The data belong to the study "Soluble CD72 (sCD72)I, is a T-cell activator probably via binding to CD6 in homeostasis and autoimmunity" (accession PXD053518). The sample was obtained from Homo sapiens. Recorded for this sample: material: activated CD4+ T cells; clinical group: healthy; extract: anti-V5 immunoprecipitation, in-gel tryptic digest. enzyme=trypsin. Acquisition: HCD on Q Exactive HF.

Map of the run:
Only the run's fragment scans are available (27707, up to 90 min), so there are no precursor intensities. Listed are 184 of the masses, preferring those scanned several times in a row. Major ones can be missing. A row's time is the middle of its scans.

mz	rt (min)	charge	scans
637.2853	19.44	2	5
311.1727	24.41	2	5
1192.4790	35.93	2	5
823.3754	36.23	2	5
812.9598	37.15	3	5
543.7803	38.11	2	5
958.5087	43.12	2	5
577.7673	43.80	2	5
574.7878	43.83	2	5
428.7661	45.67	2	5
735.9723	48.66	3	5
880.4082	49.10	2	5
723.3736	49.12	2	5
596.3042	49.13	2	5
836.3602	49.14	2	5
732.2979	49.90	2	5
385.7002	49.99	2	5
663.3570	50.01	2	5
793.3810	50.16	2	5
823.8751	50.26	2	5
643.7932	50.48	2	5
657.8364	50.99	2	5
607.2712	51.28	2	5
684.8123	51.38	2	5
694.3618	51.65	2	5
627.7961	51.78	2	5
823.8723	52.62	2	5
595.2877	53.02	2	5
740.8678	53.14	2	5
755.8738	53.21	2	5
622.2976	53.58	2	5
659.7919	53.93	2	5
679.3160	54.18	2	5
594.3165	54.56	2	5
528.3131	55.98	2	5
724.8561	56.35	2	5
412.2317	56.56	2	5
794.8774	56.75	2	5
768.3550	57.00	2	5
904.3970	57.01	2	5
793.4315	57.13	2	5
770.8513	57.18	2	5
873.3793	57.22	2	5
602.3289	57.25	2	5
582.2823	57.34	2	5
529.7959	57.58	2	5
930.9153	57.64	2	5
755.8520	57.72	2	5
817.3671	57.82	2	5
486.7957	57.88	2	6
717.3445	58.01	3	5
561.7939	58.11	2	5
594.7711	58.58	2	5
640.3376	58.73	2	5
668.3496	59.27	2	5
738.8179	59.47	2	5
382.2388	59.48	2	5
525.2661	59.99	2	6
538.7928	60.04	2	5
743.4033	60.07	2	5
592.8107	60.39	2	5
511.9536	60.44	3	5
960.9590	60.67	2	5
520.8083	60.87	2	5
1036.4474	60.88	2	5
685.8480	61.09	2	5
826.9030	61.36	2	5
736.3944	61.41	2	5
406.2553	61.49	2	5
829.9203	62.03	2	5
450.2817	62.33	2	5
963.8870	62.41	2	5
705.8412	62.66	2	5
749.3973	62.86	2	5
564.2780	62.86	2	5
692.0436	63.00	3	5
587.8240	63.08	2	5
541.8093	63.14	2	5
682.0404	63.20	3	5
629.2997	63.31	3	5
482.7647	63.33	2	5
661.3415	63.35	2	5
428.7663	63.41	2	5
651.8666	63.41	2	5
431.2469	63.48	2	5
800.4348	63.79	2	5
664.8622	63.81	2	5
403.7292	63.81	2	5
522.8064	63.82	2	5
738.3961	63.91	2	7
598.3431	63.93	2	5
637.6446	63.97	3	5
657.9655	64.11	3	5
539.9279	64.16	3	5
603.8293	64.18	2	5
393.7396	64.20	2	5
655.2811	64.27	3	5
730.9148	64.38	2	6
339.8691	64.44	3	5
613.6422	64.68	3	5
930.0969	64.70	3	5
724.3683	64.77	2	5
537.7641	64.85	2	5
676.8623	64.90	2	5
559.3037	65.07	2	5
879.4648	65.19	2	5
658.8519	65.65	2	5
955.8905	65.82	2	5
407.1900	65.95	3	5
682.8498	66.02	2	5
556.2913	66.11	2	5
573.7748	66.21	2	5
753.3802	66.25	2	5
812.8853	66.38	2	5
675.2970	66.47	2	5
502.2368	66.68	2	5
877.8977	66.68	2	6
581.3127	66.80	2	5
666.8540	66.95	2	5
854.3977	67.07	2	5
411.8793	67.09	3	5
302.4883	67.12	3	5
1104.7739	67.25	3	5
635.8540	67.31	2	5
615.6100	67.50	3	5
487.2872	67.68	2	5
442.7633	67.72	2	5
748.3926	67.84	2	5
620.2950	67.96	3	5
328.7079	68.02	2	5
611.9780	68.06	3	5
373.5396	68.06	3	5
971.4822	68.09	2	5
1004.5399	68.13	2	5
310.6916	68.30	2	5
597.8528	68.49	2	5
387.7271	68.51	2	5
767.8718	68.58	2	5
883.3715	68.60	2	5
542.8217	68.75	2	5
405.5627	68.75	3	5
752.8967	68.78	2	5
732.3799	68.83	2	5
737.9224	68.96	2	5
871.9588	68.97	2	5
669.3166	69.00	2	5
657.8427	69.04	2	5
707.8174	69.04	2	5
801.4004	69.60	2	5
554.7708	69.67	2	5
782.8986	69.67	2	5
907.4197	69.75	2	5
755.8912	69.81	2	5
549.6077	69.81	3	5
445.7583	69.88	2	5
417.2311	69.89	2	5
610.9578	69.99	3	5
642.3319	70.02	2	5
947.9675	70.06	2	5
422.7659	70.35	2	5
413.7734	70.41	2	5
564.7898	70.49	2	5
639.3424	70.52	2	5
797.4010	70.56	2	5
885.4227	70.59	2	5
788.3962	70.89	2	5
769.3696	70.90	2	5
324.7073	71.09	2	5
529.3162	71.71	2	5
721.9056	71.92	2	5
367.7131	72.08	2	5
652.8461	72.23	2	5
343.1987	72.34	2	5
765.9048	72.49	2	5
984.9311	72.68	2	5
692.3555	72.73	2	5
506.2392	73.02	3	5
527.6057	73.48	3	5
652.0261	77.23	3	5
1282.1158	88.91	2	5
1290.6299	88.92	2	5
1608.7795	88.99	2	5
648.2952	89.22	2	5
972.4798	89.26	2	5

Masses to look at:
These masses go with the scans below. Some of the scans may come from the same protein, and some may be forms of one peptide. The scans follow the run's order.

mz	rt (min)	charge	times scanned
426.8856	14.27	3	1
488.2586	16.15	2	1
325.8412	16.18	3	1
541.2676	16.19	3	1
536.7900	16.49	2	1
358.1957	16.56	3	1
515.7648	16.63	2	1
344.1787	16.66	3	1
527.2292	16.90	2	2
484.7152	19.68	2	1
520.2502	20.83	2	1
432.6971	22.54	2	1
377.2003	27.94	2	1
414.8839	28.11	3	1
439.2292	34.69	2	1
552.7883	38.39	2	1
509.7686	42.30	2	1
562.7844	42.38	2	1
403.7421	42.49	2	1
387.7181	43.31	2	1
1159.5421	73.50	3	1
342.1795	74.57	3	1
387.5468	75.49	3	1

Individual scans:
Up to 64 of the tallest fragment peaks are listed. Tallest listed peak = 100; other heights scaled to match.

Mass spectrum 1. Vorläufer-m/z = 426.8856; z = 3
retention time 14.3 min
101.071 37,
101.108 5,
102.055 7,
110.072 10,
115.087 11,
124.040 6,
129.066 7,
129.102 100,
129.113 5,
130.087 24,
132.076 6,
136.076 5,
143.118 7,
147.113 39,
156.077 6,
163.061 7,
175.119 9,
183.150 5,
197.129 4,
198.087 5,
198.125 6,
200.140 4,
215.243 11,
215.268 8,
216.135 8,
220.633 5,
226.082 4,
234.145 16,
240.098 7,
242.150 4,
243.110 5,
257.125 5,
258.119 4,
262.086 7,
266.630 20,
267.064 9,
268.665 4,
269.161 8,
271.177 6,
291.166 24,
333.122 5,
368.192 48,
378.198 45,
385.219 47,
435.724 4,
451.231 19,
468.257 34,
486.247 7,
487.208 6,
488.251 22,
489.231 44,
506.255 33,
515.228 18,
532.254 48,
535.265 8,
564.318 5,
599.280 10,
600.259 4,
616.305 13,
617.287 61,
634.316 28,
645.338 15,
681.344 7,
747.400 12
Top hit: KAANM(ox)LQQSGSK [99%]
Protein: ATP-dependent DNA helicase Q1 (RECQL, P46063)
Peak identities:
mz,ion
101.071,Imm-Q
101.108,a1
129.102,y1-H2O
130.087,y1-NH3
147.113,y1
200.140,b2
216.135,y2-H2O
234.145,y2
242.150,int. LQ
257.125,int. QQ
258.119,b5-NH3++
262.086,int. NM(ox)
266.630,b5++
271.177,b3
291.166,y3
333.122,int. ANM(ox)
368.192,b4-NH3
378.198,y4
385.219,b4
451.231,b8++
468.257,b5-CH4SO
488.251,y5-H2O
489.231,y5-NH3
506.255,y5
515.228,b5-NH3
532.254,b5
616.305,y6-H2O
617.287,y6-NH3
634.316,y6
645.338,b6
747.400,y7

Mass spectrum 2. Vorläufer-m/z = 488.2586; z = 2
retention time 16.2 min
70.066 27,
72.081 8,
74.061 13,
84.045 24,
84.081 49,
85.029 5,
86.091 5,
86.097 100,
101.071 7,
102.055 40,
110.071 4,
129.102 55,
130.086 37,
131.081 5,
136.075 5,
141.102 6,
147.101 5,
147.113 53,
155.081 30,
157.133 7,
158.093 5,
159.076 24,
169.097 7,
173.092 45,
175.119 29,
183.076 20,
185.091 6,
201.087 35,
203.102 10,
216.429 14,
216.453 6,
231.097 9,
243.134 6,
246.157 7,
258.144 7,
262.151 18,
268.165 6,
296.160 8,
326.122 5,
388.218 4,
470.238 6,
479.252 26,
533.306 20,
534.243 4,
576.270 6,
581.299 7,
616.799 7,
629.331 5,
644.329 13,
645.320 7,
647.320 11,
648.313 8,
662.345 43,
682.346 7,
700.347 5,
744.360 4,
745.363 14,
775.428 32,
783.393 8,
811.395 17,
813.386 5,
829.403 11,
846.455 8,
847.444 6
Top hit: EALERTEK [99%]
Protein: Alpha-actinin-1 (ACTN1, P12814)
Peak identities:
mz,ion
74.061,Imm-T
84.045,Imm-E-H2O
84.081,Imm-K-NH3
86.097,Imm-L/I
102.055,a1
129.102,y1-H2O
130.086,y1-NH3
147.113,y1
173.092,a2
183.076,b2-H2O
201.087,b2
203.102,int. TE-CO
231.097,int. TE
243.134,int. LE
258.144,y2-H2O
296.160,b3-H2O
388.218,y6++
479.252,prec-H2O++
533.306,y4
581.299,b5-H2O
644.329,y5-H2O
645.320,y5-NH3
662.345,y5
682.346,b6-H2O
775.428,y6
811.395,b7-H2O
829.403,b7

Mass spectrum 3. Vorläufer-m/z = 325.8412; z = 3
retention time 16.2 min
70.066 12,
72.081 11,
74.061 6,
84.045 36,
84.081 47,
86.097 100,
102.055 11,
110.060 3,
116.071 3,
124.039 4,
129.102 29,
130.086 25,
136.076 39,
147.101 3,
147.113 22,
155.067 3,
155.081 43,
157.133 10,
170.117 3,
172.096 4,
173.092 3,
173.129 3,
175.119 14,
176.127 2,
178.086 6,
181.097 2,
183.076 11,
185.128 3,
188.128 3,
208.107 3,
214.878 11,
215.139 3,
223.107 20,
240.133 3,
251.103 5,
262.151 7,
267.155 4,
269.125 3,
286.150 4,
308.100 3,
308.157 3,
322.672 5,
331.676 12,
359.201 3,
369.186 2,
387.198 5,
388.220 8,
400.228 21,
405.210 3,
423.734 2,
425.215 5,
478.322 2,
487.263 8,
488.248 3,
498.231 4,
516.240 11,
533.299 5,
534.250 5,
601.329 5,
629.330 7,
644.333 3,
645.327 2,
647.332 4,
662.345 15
The same neutral mass as scan 2, at another charge and at about the same time. Recurring here: that scan's y1, y4, y5 and y6++.
Top hit: EALERTEK [99%]
Protein: Alpha-actinin-1 (ACTN1, P12814)
Peak identities:
mz,ion
74.061,y1++
84.045,Imm-E-H2O
84.081,Imm-K-NH3
86.097,Imm-L/I
102.055,a1
129.102,y1-H2O
130.086,y1-NH3
147.113,y1
173.092,a2
183.076,b2-H2O
267.155,y4++
322.672,y5-H2O++
331.676,y5++
369.186,int. ERT-H2O
387.198,int. ERT
388.220,y6++
423.734,y7++
516.240,int. ERTE
533.299,y4
644.333,y5-H2O
645.327,y5-NH3
662.345,y5

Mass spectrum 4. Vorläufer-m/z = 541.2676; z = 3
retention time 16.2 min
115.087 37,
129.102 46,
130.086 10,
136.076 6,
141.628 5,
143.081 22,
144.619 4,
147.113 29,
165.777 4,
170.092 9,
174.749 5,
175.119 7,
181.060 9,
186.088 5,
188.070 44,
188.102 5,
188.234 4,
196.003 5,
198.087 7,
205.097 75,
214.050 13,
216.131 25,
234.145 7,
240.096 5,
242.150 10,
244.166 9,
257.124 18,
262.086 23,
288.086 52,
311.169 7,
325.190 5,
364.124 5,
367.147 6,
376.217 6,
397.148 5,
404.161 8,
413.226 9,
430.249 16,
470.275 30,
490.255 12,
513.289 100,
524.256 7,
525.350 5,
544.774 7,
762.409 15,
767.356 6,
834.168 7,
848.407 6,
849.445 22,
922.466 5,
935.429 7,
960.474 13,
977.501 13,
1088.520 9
Top hit: AANM(ox)LQQSGSKNTGAK [99%]
Protein: ATP-dependent DNA helicase Q1 (RECQL, P46063)
Peak identities:
mz,ion
115.087,a2
129.102,y1-H2O
130.086,y1-NH3
143.081,b2
147.113,y1
240.096,b3-NH3
257.124,b3
376.217,y4
404.161,b4
490.255,y5
544.774,y11-NH3++
762.409,y8
767.356,y15-NH3++
849.445,y9
960.474,y10-NH3
977.501,y10
1088.520,y11-NH3

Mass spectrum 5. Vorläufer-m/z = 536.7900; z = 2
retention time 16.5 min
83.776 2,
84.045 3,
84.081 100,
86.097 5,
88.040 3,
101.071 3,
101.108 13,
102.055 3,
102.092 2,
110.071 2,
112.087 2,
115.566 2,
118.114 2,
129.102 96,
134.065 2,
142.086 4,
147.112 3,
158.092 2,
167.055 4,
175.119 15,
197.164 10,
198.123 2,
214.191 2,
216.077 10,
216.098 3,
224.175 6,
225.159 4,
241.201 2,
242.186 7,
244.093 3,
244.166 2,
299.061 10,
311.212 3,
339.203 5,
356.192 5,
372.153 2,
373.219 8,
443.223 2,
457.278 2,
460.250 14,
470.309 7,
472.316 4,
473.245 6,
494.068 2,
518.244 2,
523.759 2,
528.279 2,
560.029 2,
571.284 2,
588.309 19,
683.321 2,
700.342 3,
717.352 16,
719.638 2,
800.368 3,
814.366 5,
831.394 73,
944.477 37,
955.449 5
Top hit: KLNEQSPTR [99%]
Protein: Vesicle-trafficking protein SEC22b (SEC22B, O75396)
Peak identities:
mz,ion
84.045,Imm-E-H2O
84.081,Imm-K-NH3
86.097,Imm-L/I
101.071,Imm-Q
101.108,a1
102.055,Imm-E
112.087,Imm-R-NH3
158.092,y1-NH3
175.119,y1
214.191,a2
216.098,int. QS
224.175,b2-H2O
225.159,b2-NH3
242.186,b2
244.093,int. NE
339.203,b3-NH3
356.192,y3-NH3
372.153,int. NEQ
373.219,y3
443.223,y4-NH3
460.250,y4
528.279,prec-NH3++
571.284,y5-NH3
588.309,y5
717.352,y6
814.366,y7-NH3
831.394,y7
944.477,y8

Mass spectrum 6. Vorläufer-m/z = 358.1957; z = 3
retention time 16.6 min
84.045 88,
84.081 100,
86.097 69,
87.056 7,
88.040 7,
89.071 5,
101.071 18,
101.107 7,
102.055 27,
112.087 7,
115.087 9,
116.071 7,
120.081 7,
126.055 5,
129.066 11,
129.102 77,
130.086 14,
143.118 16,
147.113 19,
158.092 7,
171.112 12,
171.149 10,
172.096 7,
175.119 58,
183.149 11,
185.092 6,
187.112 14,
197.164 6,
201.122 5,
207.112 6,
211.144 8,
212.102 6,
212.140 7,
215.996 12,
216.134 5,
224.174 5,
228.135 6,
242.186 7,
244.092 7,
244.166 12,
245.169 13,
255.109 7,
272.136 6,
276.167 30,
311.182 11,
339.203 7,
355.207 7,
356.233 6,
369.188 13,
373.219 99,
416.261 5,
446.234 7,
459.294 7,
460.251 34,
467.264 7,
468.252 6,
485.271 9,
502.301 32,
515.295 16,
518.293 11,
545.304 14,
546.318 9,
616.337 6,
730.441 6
The same neutral mass as scan 5, in a different charge state and at about the same time. Shared peaks include that scan's b2, y1, y3 and y4.
Top hit: KLNEQSPTR [99%]
Protein: Vesicle-trafficking protein SEC22b (SEC22B, O75396)
Peak identities:
mz,ion
84.045,Imm-E-H2O
84.081,Imm-K-NH3
86.097,Imm-L/I
87.056,Imm-N
101.071,Imm-Q
101.107,a1
102.055,Imm-E
112.087,Imm-R-NH3
158.092,y1-NH3
175.119,y1
187.112,y3++
224.174,b2-H2O
242.186,b2
276.167,y2
339.203,b3-NH3
355.207,y3-H2O
356.233,b3
373.219,y3
460.251,y4
467.264,b4-H2O
485.271,b4

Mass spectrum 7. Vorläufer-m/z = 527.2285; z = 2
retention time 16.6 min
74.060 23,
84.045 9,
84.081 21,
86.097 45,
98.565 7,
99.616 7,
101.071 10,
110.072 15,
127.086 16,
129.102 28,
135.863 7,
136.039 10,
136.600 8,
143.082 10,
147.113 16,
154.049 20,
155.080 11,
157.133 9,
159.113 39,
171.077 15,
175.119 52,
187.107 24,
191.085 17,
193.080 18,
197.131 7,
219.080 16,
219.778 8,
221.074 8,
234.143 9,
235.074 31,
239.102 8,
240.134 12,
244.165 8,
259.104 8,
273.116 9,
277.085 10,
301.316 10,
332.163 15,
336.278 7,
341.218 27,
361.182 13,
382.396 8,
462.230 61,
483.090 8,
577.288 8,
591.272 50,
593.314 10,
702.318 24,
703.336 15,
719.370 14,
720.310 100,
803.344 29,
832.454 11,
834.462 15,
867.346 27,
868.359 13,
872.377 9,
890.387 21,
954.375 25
Top hit: VSM(ox)EETADR [99%]
Protein: E3 ubiquitin-protein ligase RNF213 (RNF213, Q63HN8)
Peak identities:
mz,ion
74.060,Imm-T
84.045,Imm-E-H2O
159.113,a2
175.119,y1
187.107,b2
273.116,y2-NH3
361.182,y3
462.230,y4
591.272,y5
720.310,y6
867.346,y7
890.387,y8-CH4SO
954.375,y8

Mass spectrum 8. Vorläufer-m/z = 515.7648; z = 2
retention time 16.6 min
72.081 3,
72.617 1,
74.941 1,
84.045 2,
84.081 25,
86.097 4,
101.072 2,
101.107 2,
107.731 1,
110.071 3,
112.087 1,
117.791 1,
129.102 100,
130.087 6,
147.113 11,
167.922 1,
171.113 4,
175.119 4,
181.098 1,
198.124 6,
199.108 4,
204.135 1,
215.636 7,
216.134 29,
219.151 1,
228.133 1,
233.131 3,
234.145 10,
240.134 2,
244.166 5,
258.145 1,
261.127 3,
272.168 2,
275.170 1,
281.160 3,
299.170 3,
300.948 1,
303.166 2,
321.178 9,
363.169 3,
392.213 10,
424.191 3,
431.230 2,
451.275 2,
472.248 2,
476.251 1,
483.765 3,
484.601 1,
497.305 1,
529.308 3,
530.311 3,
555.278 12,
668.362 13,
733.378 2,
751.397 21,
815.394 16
Top hit: SKM(ox)IYASSK [99%]
Protein: Cofilin-1 (CFL1, P23528) (or a close relative)
Peak identities:
mz,ion
84.081,Imm-K-NH3
86.097,Imm-L/I
101.107,Imm-K
129.102,y1-H2O
130.087,y1-NH3
147.113,y1
198.124,b2-H2O
199.108,b2-NH3
216.134,b2
234.145,y2
299.170,b3-CH4SO
303.166,y3-H2O
321.178,y3
363.169,b3
392.213,y4
424.191,int. M(ox)IY
472.248,y8++
476.251,b4
483.765,prec-CH4SO++
555.278,y5
668.362,y6
751.397,y7-CH4SO
815.394,y7

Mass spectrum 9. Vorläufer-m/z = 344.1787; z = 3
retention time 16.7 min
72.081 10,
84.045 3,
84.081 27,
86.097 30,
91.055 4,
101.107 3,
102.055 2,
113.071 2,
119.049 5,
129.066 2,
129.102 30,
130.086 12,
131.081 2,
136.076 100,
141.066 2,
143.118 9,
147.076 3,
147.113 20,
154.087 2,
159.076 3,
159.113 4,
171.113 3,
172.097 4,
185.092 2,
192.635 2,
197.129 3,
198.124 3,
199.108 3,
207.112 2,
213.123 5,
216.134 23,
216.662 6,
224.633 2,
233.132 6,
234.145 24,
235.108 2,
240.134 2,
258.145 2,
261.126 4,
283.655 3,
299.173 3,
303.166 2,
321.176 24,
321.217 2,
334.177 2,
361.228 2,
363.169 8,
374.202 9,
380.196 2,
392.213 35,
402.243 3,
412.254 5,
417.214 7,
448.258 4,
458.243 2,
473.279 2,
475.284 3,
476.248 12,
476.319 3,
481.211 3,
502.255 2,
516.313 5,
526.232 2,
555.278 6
Same neutral mass as scan 8, at another charge and at about the same time. The peaks in common include scan 8's b2, b3, b4, y1, y2, y3, y4 and y5.
Top hit: SKM(ox)IYASSK [99%]
Protein: Cofilin-1 (CFL1, P23528) (or a close relative)
Peak identities:
mz,ion
84.081,Imm-K-NH3
86.097,Imm-L/I
101.107,Imm-K
129.102,y1-H2O
130.086,y1-NH3
131.081,int. AS-CO
136.076,Imm-Y
141.066,int. AS-H2O
147.113,y1
159.076,int. AS
198.124,b2-H2O
199.108,b2-NH3
207.112,int. YA-CO
216.134,b2
233.132,int. M(ox)I-CO
234.145,y2
235.108,int. YA
261.126,int. M(ox)I
299.173,b3-CH4SO
303.166,y3-H2O
321.176,y3
363.169,b3
374.202,y4-H2O
392.213,y4
412.254,b4-CH4SO
448.258,a4
458.243,b4-H2O
476.248,b4
555.278,y5

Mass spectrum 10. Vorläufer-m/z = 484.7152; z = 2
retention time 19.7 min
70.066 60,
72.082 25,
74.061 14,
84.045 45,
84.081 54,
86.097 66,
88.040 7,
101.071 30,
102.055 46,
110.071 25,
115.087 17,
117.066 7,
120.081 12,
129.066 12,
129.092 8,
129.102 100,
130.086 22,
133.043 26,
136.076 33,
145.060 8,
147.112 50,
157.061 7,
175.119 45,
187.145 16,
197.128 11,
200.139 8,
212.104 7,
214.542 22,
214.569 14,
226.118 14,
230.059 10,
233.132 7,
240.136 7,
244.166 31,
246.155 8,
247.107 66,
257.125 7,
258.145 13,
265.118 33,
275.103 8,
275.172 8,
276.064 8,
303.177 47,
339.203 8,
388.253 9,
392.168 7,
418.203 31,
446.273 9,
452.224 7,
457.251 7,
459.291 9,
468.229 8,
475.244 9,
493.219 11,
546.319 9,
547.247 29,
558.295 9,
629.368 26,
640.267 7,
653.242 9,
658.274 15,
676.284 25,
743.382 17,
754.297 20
Top hit: C(cam)DM(ox)SALQK [90%]
Protein: SWI/SNF-related matrix-associated actin-dependent regulator of chromatin subfamily A member 2 (SMARCA2, P51531)
Peak identities:
mz,ion
84.045,Imm-Q-NH3
84.081,Imm-K-NH3
86.097,Imm-L/I
88.040,Imm-D
101.071,Imm-Q
129.102,y1-H2O
130.086,y1-NH3
133.043,a1
147.112,y1
258.145,y2-NH3
275.172,y2
276.064,b2
388.253,y3
459.291,y4
546.319,y5

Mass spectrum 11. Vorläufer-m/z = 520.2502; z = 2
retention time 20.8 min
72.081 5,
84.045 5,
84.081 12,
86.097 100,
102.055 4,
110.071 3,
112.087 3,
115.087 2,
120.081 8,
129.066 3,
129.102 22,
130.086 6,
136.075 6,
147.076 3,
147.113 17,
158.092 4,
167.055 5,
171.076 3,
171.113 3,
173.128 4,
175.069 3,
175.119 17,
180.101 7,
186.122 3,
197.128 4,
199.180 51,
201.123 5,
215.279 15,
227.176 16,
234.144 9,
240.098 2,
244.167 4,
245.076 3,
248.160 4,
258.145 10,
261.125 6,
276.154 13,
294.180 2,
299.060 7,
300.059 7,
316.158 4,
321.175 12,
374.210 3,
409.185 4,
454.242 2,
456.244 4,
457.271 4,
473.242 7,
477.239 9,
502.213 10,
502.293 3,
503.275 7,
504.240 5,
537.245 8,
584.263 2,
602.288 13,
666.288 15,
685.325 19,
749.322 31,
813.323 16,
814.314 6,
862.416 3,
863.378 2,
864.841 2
Top hit: IIM(ox)EQSM(ox)R [99%]
Protein: E3 ubiquitin-protein ligase RNF213 (RNF213, Q63HN8)
Peak identities:
mz,ion
84.045,Imm-E-H2O
86.097,Imm-L/I
102.055,Imm-E
112.087,Imm-R-NH3
158.092,y1-NH3
175.119,y1
199.180,a2
227.176,b2
374.210,b3
409.185,y3
537.245,y4
602.288,y5-CH4SO
666.288,y5
749.322,y6-CH4SO
813.323,y6

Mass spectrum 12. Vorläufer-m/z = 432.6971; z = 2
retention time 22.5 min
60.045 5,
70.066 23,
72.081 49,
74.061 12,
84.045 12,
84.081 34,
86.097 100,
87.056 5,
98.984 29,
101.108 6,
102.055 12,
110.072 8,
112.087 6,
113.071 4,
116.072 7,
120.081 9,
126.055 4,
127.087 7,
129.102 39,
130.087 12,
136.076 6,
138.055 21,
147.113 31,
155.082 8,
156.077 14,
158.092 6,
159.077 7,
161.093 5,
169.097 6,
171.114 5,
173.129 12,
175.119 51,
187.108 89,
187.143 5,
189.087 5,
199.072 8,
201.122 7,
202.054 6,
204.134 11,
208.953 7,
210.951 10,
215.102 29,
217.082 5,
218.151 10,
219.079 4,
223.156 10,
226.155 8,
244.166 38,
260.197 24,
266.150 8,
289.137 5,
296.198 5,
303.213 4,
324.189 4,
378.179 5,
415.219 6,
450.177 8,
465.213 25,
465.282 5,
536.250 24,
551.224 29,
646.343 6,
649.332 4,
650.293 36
Top hit: DVVTC(cam)DR [95%]
Protein: E3 ubiquitin-protein ligase RNF213 (RNF213, Q63HN8)
Peak identities:
mz,ion
72.081,Imm-V
74.061,Imm-T
112.087,Imm-R-NH3
158.092,y1-NH3
175.119,y1
187.108,a2
215.102,b2
415.219,b4
450.177,y3
551.224,y4
650.293,y5

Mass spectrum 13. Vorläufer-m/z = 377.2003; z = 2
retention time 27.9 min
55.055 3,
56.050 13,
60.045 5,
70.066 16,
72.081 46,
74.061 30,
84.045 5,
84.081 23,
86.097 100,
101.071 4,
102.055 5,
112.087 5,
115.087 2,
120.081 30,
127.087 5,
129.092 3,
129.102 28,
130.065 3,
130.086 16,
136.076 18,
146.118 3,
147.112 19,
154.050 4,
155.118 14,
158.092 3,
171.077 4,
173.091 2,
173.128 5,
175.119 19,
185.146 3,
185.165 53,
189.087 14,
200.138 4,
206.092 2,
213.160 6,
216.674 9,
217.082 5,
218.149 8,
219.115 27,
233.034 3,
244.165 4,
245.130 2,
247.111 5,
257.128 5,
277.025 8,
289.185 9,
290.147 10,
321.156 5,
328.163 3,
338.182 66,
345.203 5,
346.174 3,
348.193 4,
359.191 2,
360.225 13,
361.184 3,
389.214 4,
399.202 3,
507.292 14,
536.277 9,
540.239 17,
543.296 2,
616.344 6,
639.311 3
Top hit: M(ox)VFAAAK [99%]
Protein: E3 ubiquitin-protein ligase RNF213 (RNF213, Q63HN8)
Peak identities:
mz,ion
72.081,Imm-V
84.081,Imm-K-NH3
120.081,Imm-F
129.102,y1-H2O
130.086,y1-NH3
147.112,y1
200.138,y2-H2O
218.149,y2
219.115,a2
247.111,b2
289.185,y3
290.147,int. FAA
345.203,prec-CH4SO++
360.225,y4
361.184,int. FAAA
507.292,y5

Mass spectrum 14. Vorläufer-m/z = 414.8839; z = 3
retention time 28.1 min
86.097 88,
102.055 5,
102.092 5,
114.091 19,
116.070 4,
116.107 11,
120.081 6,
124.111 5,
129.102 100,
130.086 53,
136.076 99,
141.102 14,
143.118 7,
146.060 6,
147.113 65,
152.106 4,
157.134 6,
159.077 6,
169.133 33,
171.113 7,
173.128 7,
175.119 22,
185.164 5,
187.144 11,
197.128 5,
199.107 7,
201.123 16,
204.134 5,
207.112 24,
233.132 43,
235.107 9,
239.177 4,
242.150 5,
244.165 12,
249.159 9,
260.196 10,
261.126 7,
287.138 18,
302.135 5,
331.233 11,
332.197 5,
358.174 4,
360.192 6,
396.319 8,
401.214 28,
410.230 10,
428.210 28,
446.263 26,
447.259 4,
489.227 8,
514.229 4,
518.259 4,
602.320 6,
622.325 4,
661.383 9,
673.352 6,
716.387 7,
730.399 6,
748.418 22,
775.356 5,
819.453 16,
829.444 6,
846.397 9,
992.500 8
Top hit: M(ox)IYASSKDAIK [99%]
Protein: Cofilin-1 (CFL1, P23528) (or a close relative)
Peak identities:
mz,ion
86.097,Imm-L/I
129.102,y1-H2O
130.086,y1-NH3
136.076,Imm-Y
147.113,y1
159.077,int. AS
197.128,b2-CH4SO
207.112,int. YA-CO
233.132,a2
235.107,int. YA
260.196,y2
261.126,b2
331.233,y3
360.192,b3-CH4SO
410.230,y8++
446.263,y4
518.259,b5-CH4SO
661.383,y6
730.399,y7-H2O
748.418,y7
819.453,y8

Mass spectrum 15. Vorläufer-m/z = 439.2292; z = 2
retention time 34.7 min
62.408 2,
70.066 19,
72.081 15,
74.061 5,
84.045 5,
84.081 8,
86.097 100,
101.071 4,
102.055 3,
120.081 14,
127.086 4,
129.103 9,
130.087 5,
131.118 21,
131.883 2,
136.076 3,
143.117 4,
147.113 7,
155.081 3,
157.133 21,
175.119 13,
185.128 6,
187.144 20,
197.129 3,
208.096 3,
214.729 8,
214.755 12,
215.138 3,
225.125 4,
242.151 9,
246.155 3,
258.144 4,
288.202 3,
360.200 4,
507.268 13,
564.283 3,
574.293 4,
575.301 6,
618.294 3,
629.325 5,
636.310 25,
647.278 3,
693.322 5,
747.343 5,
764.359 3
Top hit: LQEFNAR [99%]
Protein: Calcium/calmodulin-dependent protein kinase type IV (CAMK4, Q16566)
Peak identities:
mz,ion
84.045,Imm-E-H2O
86.097,Imm-L/I
101.071,Imm-Q
102.055,Imm-E
120.081,Imm-F
175.119,y1
225.125,b2-NH3
242.151,b2
246.155,y2
360.200,y3
507.268,y4
618.294,y5-H2O
636.310,y5
747.343,y6-NH3

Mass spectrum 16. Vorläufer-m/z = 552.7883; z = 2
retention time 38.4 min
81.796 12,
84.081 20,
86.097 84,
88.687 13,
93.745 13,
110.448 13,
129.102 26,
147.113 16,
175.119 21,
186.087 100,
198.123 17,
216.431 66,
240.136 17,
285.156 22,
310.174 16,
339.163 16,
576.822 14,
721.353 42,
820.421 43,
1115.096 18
Top hit: ANVVAEC(cam)TLK [90%]
Protein: Lymphoid enhancer-binding factor 1 (LEF1, Q9UJU2)
Peak identities:
mz,ion
84.081,Imm-K-NH3
86.097,Imm-L/I
129.102,y1-H2O
147.113,y1
186.087,b2
285.156,b3
721.353,y6
820.421,y7

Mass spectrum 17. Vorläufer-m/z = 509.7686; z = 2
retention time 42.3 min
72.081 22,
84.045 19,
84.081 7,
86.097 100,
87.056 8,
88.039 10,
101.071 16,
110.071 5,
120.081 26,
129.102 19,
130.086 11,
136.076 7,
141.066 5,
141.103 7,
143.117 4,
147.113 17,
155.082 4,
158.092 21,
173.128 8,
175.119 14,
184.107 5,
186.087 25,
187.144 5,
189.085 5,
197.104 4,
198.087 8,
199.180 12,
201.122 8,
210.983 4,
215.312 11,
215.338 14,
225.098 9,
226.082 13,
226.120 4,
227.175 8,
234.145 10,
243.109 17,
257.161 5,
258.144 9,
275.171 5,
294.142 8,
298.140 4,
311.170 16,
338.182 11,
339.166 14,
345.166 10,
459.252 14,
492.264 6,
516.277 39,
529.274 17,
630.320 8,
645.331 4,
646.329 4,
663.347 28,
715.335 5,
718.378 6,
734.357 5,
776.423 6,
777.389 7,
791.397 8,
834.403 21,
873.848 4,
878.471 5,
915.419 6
Top hit: QNIFGPSQK [99%]
Protein: E3 ubiquitin-protein ligase RNF213 (RNF213, Q63HN8)
Peak identities:
mz,ion
84.045,Imm-Q-NH3
84.081,Imm-K-NH3
86.097,Imm-L/I
87.056,Imm-N
101.071,a1
120.081,Imm-F
129.102,y1-H2O
130.086,y1-NH3
147.113,y1
155.082,int. GP
225.098,b2-H2O
226.082,b2-NH3
243.109,b2
257.161,y2-H2O
258.144,y2-NH3
275.171,y2
338.182,b3-H2O
339.166,b3-NH3
459.252,y4
516.277,y5
645.331,y6-H2O
663.347,y6
776.423,y7

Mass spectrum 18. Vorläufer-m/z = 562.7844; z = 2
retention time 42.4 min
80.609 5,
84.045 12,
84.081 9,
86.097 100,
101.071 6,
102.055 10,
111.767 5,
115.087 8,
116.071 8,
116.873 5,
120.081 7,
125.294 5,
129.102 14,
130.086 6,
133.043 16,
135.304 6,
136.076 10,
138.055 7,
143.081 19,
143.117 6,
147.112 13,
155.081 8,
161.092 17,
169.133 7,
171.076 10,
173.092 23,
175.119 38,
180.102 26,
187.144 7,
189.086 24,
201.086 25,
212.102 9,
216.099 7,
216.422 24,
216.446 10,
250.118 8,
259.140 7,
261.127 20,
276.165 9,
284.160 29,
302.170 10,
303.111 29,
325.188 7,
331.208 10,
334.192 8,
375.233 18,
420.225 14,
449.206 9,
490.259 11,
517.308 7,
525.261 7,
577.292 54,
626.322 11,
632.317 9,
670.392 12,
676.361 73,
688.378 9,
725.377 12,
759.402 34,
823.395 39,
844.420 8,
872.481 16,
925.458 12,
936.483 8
Top hit: STLM(ox)VSDVTR [99%]
Protein: E3 ubiquitin-protein ligase RNF213 (RNF213, Q63HN8)
Peak identities:
mz,ion
86.097,Imm-L/I
161.092,a2
171.076,b2-H2O
175.119,y1
189.086,b2
259.140,y2-NH3
261.127,int. LM(ox)
276.165,y2
284.160,b3-H2O
302.170,b3
375.233,y3
449.206,b4
490.259,y4
577.292,y5
676.361,y6
759.402,y7-CH4SO
823.395,y7
872.481,y8-CH4SO
936.483,y8

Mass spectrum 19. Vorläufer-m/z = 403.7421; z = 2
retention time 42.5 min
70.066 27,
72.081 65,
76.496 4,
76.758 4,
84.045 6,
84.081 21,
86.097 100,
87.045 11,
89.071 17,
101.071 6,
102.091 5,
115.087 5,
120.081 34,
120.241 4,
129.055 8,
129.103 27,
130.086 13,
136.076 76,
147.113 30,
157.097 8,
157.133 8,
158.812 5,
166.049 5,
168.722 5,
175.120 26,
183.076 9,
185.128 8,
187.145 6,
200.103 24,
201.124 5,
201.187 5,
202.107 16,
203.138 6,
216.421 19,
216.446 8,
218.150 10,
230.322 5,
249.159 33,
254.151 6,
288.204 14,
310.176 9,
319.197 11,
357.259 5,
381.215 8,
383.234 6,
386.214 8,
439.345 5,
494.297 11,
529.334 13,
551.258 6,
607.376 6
Top hit: AQILAYK [90%]; AQLLAYK [5%]
The sequence fits with Ile and with Leu.
Protein: SWI/SNF-related matrix-associated actin-dependent regulator of chromatin subfamily A member 2 (SMARCA2, P51531) (or a close relative)
Peak identities (first sequence):
mz,ion
84.045,Imm-Q-NH3
84.081,Imm-K-NH3
86.097,Imm-L/I
101.071,Imm-Q
129.103,y1-H2O
130.086,y1-NH3
136.076,Imm-Y
147.113,y1
183.076,b2-NH3
200.103,b2
310.176,y2
381.215,y3
494.297,y4
607.376,y5

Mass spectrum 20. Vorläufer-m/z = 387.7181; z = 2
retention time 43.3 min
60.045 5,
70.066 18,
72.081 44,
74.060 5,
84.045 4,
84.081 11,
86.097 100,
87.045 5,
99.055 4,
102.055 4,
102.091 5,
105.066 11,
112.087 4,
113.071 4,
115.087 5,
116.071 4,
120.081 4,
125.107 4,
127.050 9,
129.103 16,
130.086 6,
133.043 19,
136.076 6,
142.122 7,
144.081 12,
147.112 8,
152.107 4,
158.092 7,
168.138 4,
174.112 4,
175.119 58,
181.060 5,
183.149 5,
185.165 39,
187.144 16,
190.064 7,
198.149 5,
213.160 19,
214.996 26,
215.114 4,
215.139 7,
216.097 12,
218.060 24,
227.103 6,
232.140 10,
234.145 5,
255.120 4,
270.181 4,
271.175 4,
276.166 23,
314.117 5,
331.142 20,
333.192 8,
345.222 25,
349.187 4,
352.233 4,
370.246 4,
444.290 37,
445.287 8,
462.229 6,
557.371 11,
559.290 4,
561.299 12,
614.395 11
Top hit: C(cam)GLVIGR [99%]
Protein: Far upstream element-binding protein 2 (KHSRP, Q92945)
Peak identities:
mz,ion
72.081,Imm-V
86.097,Imm-L/I
112.087,Imm-R-NH3
133.043,a1
158.092,y1-NH3
175.119,y1
185.165,int. LV-CO
190.064,a2
213.160,int. LV
215.114,y2-NH3
218.060,b2
232.140,y2
270.181,int. GLV
331.142,b3
345.222,y3
444.290,y4
557.371,y5
614.395,y6

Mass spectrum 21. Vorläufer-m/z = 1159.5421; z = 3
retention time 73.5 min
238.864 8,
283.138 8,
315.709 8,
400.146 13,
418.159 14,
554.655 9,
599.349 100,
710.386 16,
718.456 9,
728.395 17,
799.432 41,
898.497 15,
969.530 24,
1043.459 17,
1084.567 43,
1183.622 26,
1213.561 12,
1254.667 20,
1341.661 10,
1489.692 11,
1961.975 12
Top hit: GGSSEPGTELQTTEQQAGASASM(ox)AVDAVAEPANAVK isolated at M+1 [85%]
Protein: E3 ubiquitin-protein ligase RNF213 (RNF213, Q63HN8)
Peak identities:
mz,ion
283.138,int. PAN
400.146,b5-H2O
418.159,b5
599.349,y6
710.386,y7-H2O
728.395,y7
799.432,y8
898.497,y9
969.530,y10
1043.459,b11
1084.567,y11
1183.622,y12
1254.667,y13

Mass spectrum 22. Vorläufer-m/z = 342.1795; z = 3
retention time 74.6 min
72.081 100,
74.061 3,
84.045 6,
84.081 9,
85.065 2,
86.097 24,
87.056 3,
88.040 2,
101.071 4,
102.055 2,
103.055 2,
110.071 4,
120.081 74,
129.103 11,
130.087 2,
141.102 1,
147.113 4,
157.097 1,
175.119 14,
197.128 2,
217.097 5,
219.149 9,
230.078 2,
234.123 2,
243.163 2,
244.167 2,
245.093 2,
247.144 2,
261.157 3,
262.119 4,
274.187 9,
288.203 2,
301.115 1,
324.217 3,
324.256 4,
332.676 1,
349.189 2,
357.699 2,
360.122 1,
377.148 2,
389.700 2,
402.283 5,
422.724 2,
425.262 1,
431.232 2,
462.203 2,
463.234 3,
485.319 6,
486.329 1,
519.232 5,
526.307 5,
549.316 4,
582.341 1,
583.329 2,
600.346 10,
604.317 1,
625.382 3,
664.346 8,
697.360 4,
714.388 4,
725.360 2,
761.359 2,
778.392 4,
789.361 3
Top hit: VFNDM(ox)KVR [99%]
Protein: Cofilin-1 (CFL1, P23528) (or a close relative)
Peak identities:
mz,ion
72.081,Imm-V
84.081,Imm-K-NH3
87.056,Imm-N
88.040,Imm-D
120.081,Imm-F
175.119,y1
219.149,a2
230.078,int. ND
234.123,int. FN-CO
247.144,b2
262.119,int. FN
274.187,y2
332.676,y5++
357.699,y6-CH4SO++
377.148,int. FND
389.700,y6++
402.283,y3
431.232,y7-CH4SO++
463.234,y7++
485.319,y4-CH4SO
549.316,y4
600.346,y5-CH4SO
664.346,y5
714.388,y6-CH4SO
761.359,y6-NH3
778.392,y6

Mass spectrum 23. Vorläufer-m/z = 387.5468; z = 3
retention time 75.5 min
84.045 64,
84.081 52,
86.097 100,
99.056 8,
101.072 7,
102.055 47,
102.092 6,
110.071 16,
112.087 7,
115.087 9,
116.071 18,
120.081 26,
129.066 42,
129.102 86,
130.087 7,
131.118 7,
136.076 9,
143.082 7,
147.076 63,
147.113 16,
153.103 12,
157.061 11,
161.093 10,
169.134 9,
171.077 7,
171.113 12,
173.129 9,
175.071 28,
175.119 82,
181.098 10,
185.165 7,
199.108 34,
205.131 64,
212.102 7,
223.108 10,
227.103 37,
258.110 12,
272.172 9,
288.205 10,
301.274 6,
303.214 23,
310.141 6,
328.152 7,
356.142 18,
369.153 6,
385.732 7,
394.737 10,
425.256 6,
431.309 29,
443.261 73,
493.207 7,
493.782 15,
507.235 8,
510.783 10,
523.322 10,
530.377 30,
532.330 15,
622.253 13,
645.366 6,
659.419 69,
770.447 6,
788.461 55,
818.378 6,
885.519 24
Top hit: SSTPEEVKKR [99%]
Protein: Cofilin-1 (CFL1, P23528)
Peak identities:
mz,ion
84.045,Imm-E-H2O
84.081,Imm-K-NH3
102.055,Imm-E
112.087,Imm-R-NH3
147.076,a2
157.061,b2-H2O
175.071,b2
175.119,y1
258.110,b3-H2O
303.214,y2
310.141,int. TPE-H2O
328.152,int. TPE
356.142,int. PEE
385.732,y6-H2O++
394.737,y6++
431.309,y3
443.261,y7++
493.782,y8++
530.377,y4
659.419,y5
770.447,y6-H2O
788.461,y6
885.519,y7

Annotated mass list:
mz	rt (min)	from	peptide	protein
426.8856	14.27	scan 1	KAANM(ox)LQQSGSK	RECQL
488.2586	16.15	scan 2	EALERTEK	ACTN1
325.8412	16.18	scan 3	EALERTEK	ACTN1
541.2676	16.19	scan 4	AANM(ox)LQQSGSKNTGAK	RECQL
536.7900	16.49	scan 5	KLNEQSPTR	SEC22B
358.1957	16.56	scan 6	KLNEQSPTR	SEC22B
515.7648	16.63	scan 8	SKM(ox)IYASSK	CFL1 (or a close relative)
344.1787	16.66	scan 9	SKM(ox)IYASSK	CFL1 (or a close relative)
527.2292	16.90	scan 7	VSM(ox)EETADR	RNF213
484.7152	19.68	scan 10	C(cam)DM(ox)SALQK	SMARCA2
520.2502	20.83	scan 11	IIM(ox)EQSM(ox)R	RNF213
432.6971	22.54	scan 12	DVVTC(cam)DR	RNF213
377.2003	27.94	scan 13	M(ox)VFAAAK	RNF213
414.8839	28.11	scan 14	M(ox)IYASSKDAIK	CFL1 (or a close relative)
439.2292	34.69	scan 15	LQEFNAR	CAMK4
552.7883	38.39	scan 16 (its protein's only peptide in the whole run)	ANVVAEC(cam)TLK	LEF1 (rests on one peptide)
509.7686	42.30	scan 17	QNIFGPSQK	RNF213
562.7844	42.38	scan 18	STLM(ox)VSDVTR	RNF213
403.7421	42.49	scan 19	AQILAYK	SMARCA2 (or a close relative)
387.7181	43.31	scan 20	C(cam)GLVIGR	KHSRP
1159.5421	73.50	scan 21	GGSSEPGTELQTTEQQAGASASM(ox)AVDAVAEPANAVK isolated at M+1	RNF213
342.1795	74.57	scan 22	VFNDM(ox)KVR	CFL1 (or a close relative)
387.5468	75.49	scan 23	SSTPEEVKKR	CFL1

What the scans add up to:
- Scans 1 and 4: 2 peptides of ATP-dependent DNA helicase Q1 (RECQL, P46063). These scans cover residues 626-642 of its 649 residues.
- Scans 7, 11, 12, 13, 17, 18 and 21: 7 peptides of E3 ubiquitin-protein ligase RNF213 (RNF213, Q63HN8). These scans cover residues 248-283, 1780-1787, 2547-2555, 2962-2968, 3020-3028, 3448-3457 and 4566-4572 of its 5207 residues.
- Scans 8, 9, 14, 22 and 23: 4 peptides of Cofilin-1 (CFL1, P23528). These scans cover residues 14-21, 23-32 and 113-125 of its 166 residues. 3 of the peptides could also come from a close relative.
- Scans 10 and 19: 2 peptides of SWI/SNF-related matrix-associated actin-dependent regulator of chromatin subfamily A member 2 (SMARCA2, P51531). These scans cover residues 184-190 and 968-975 of its 1590 residues. 1 of the peptides could also come from a close relative.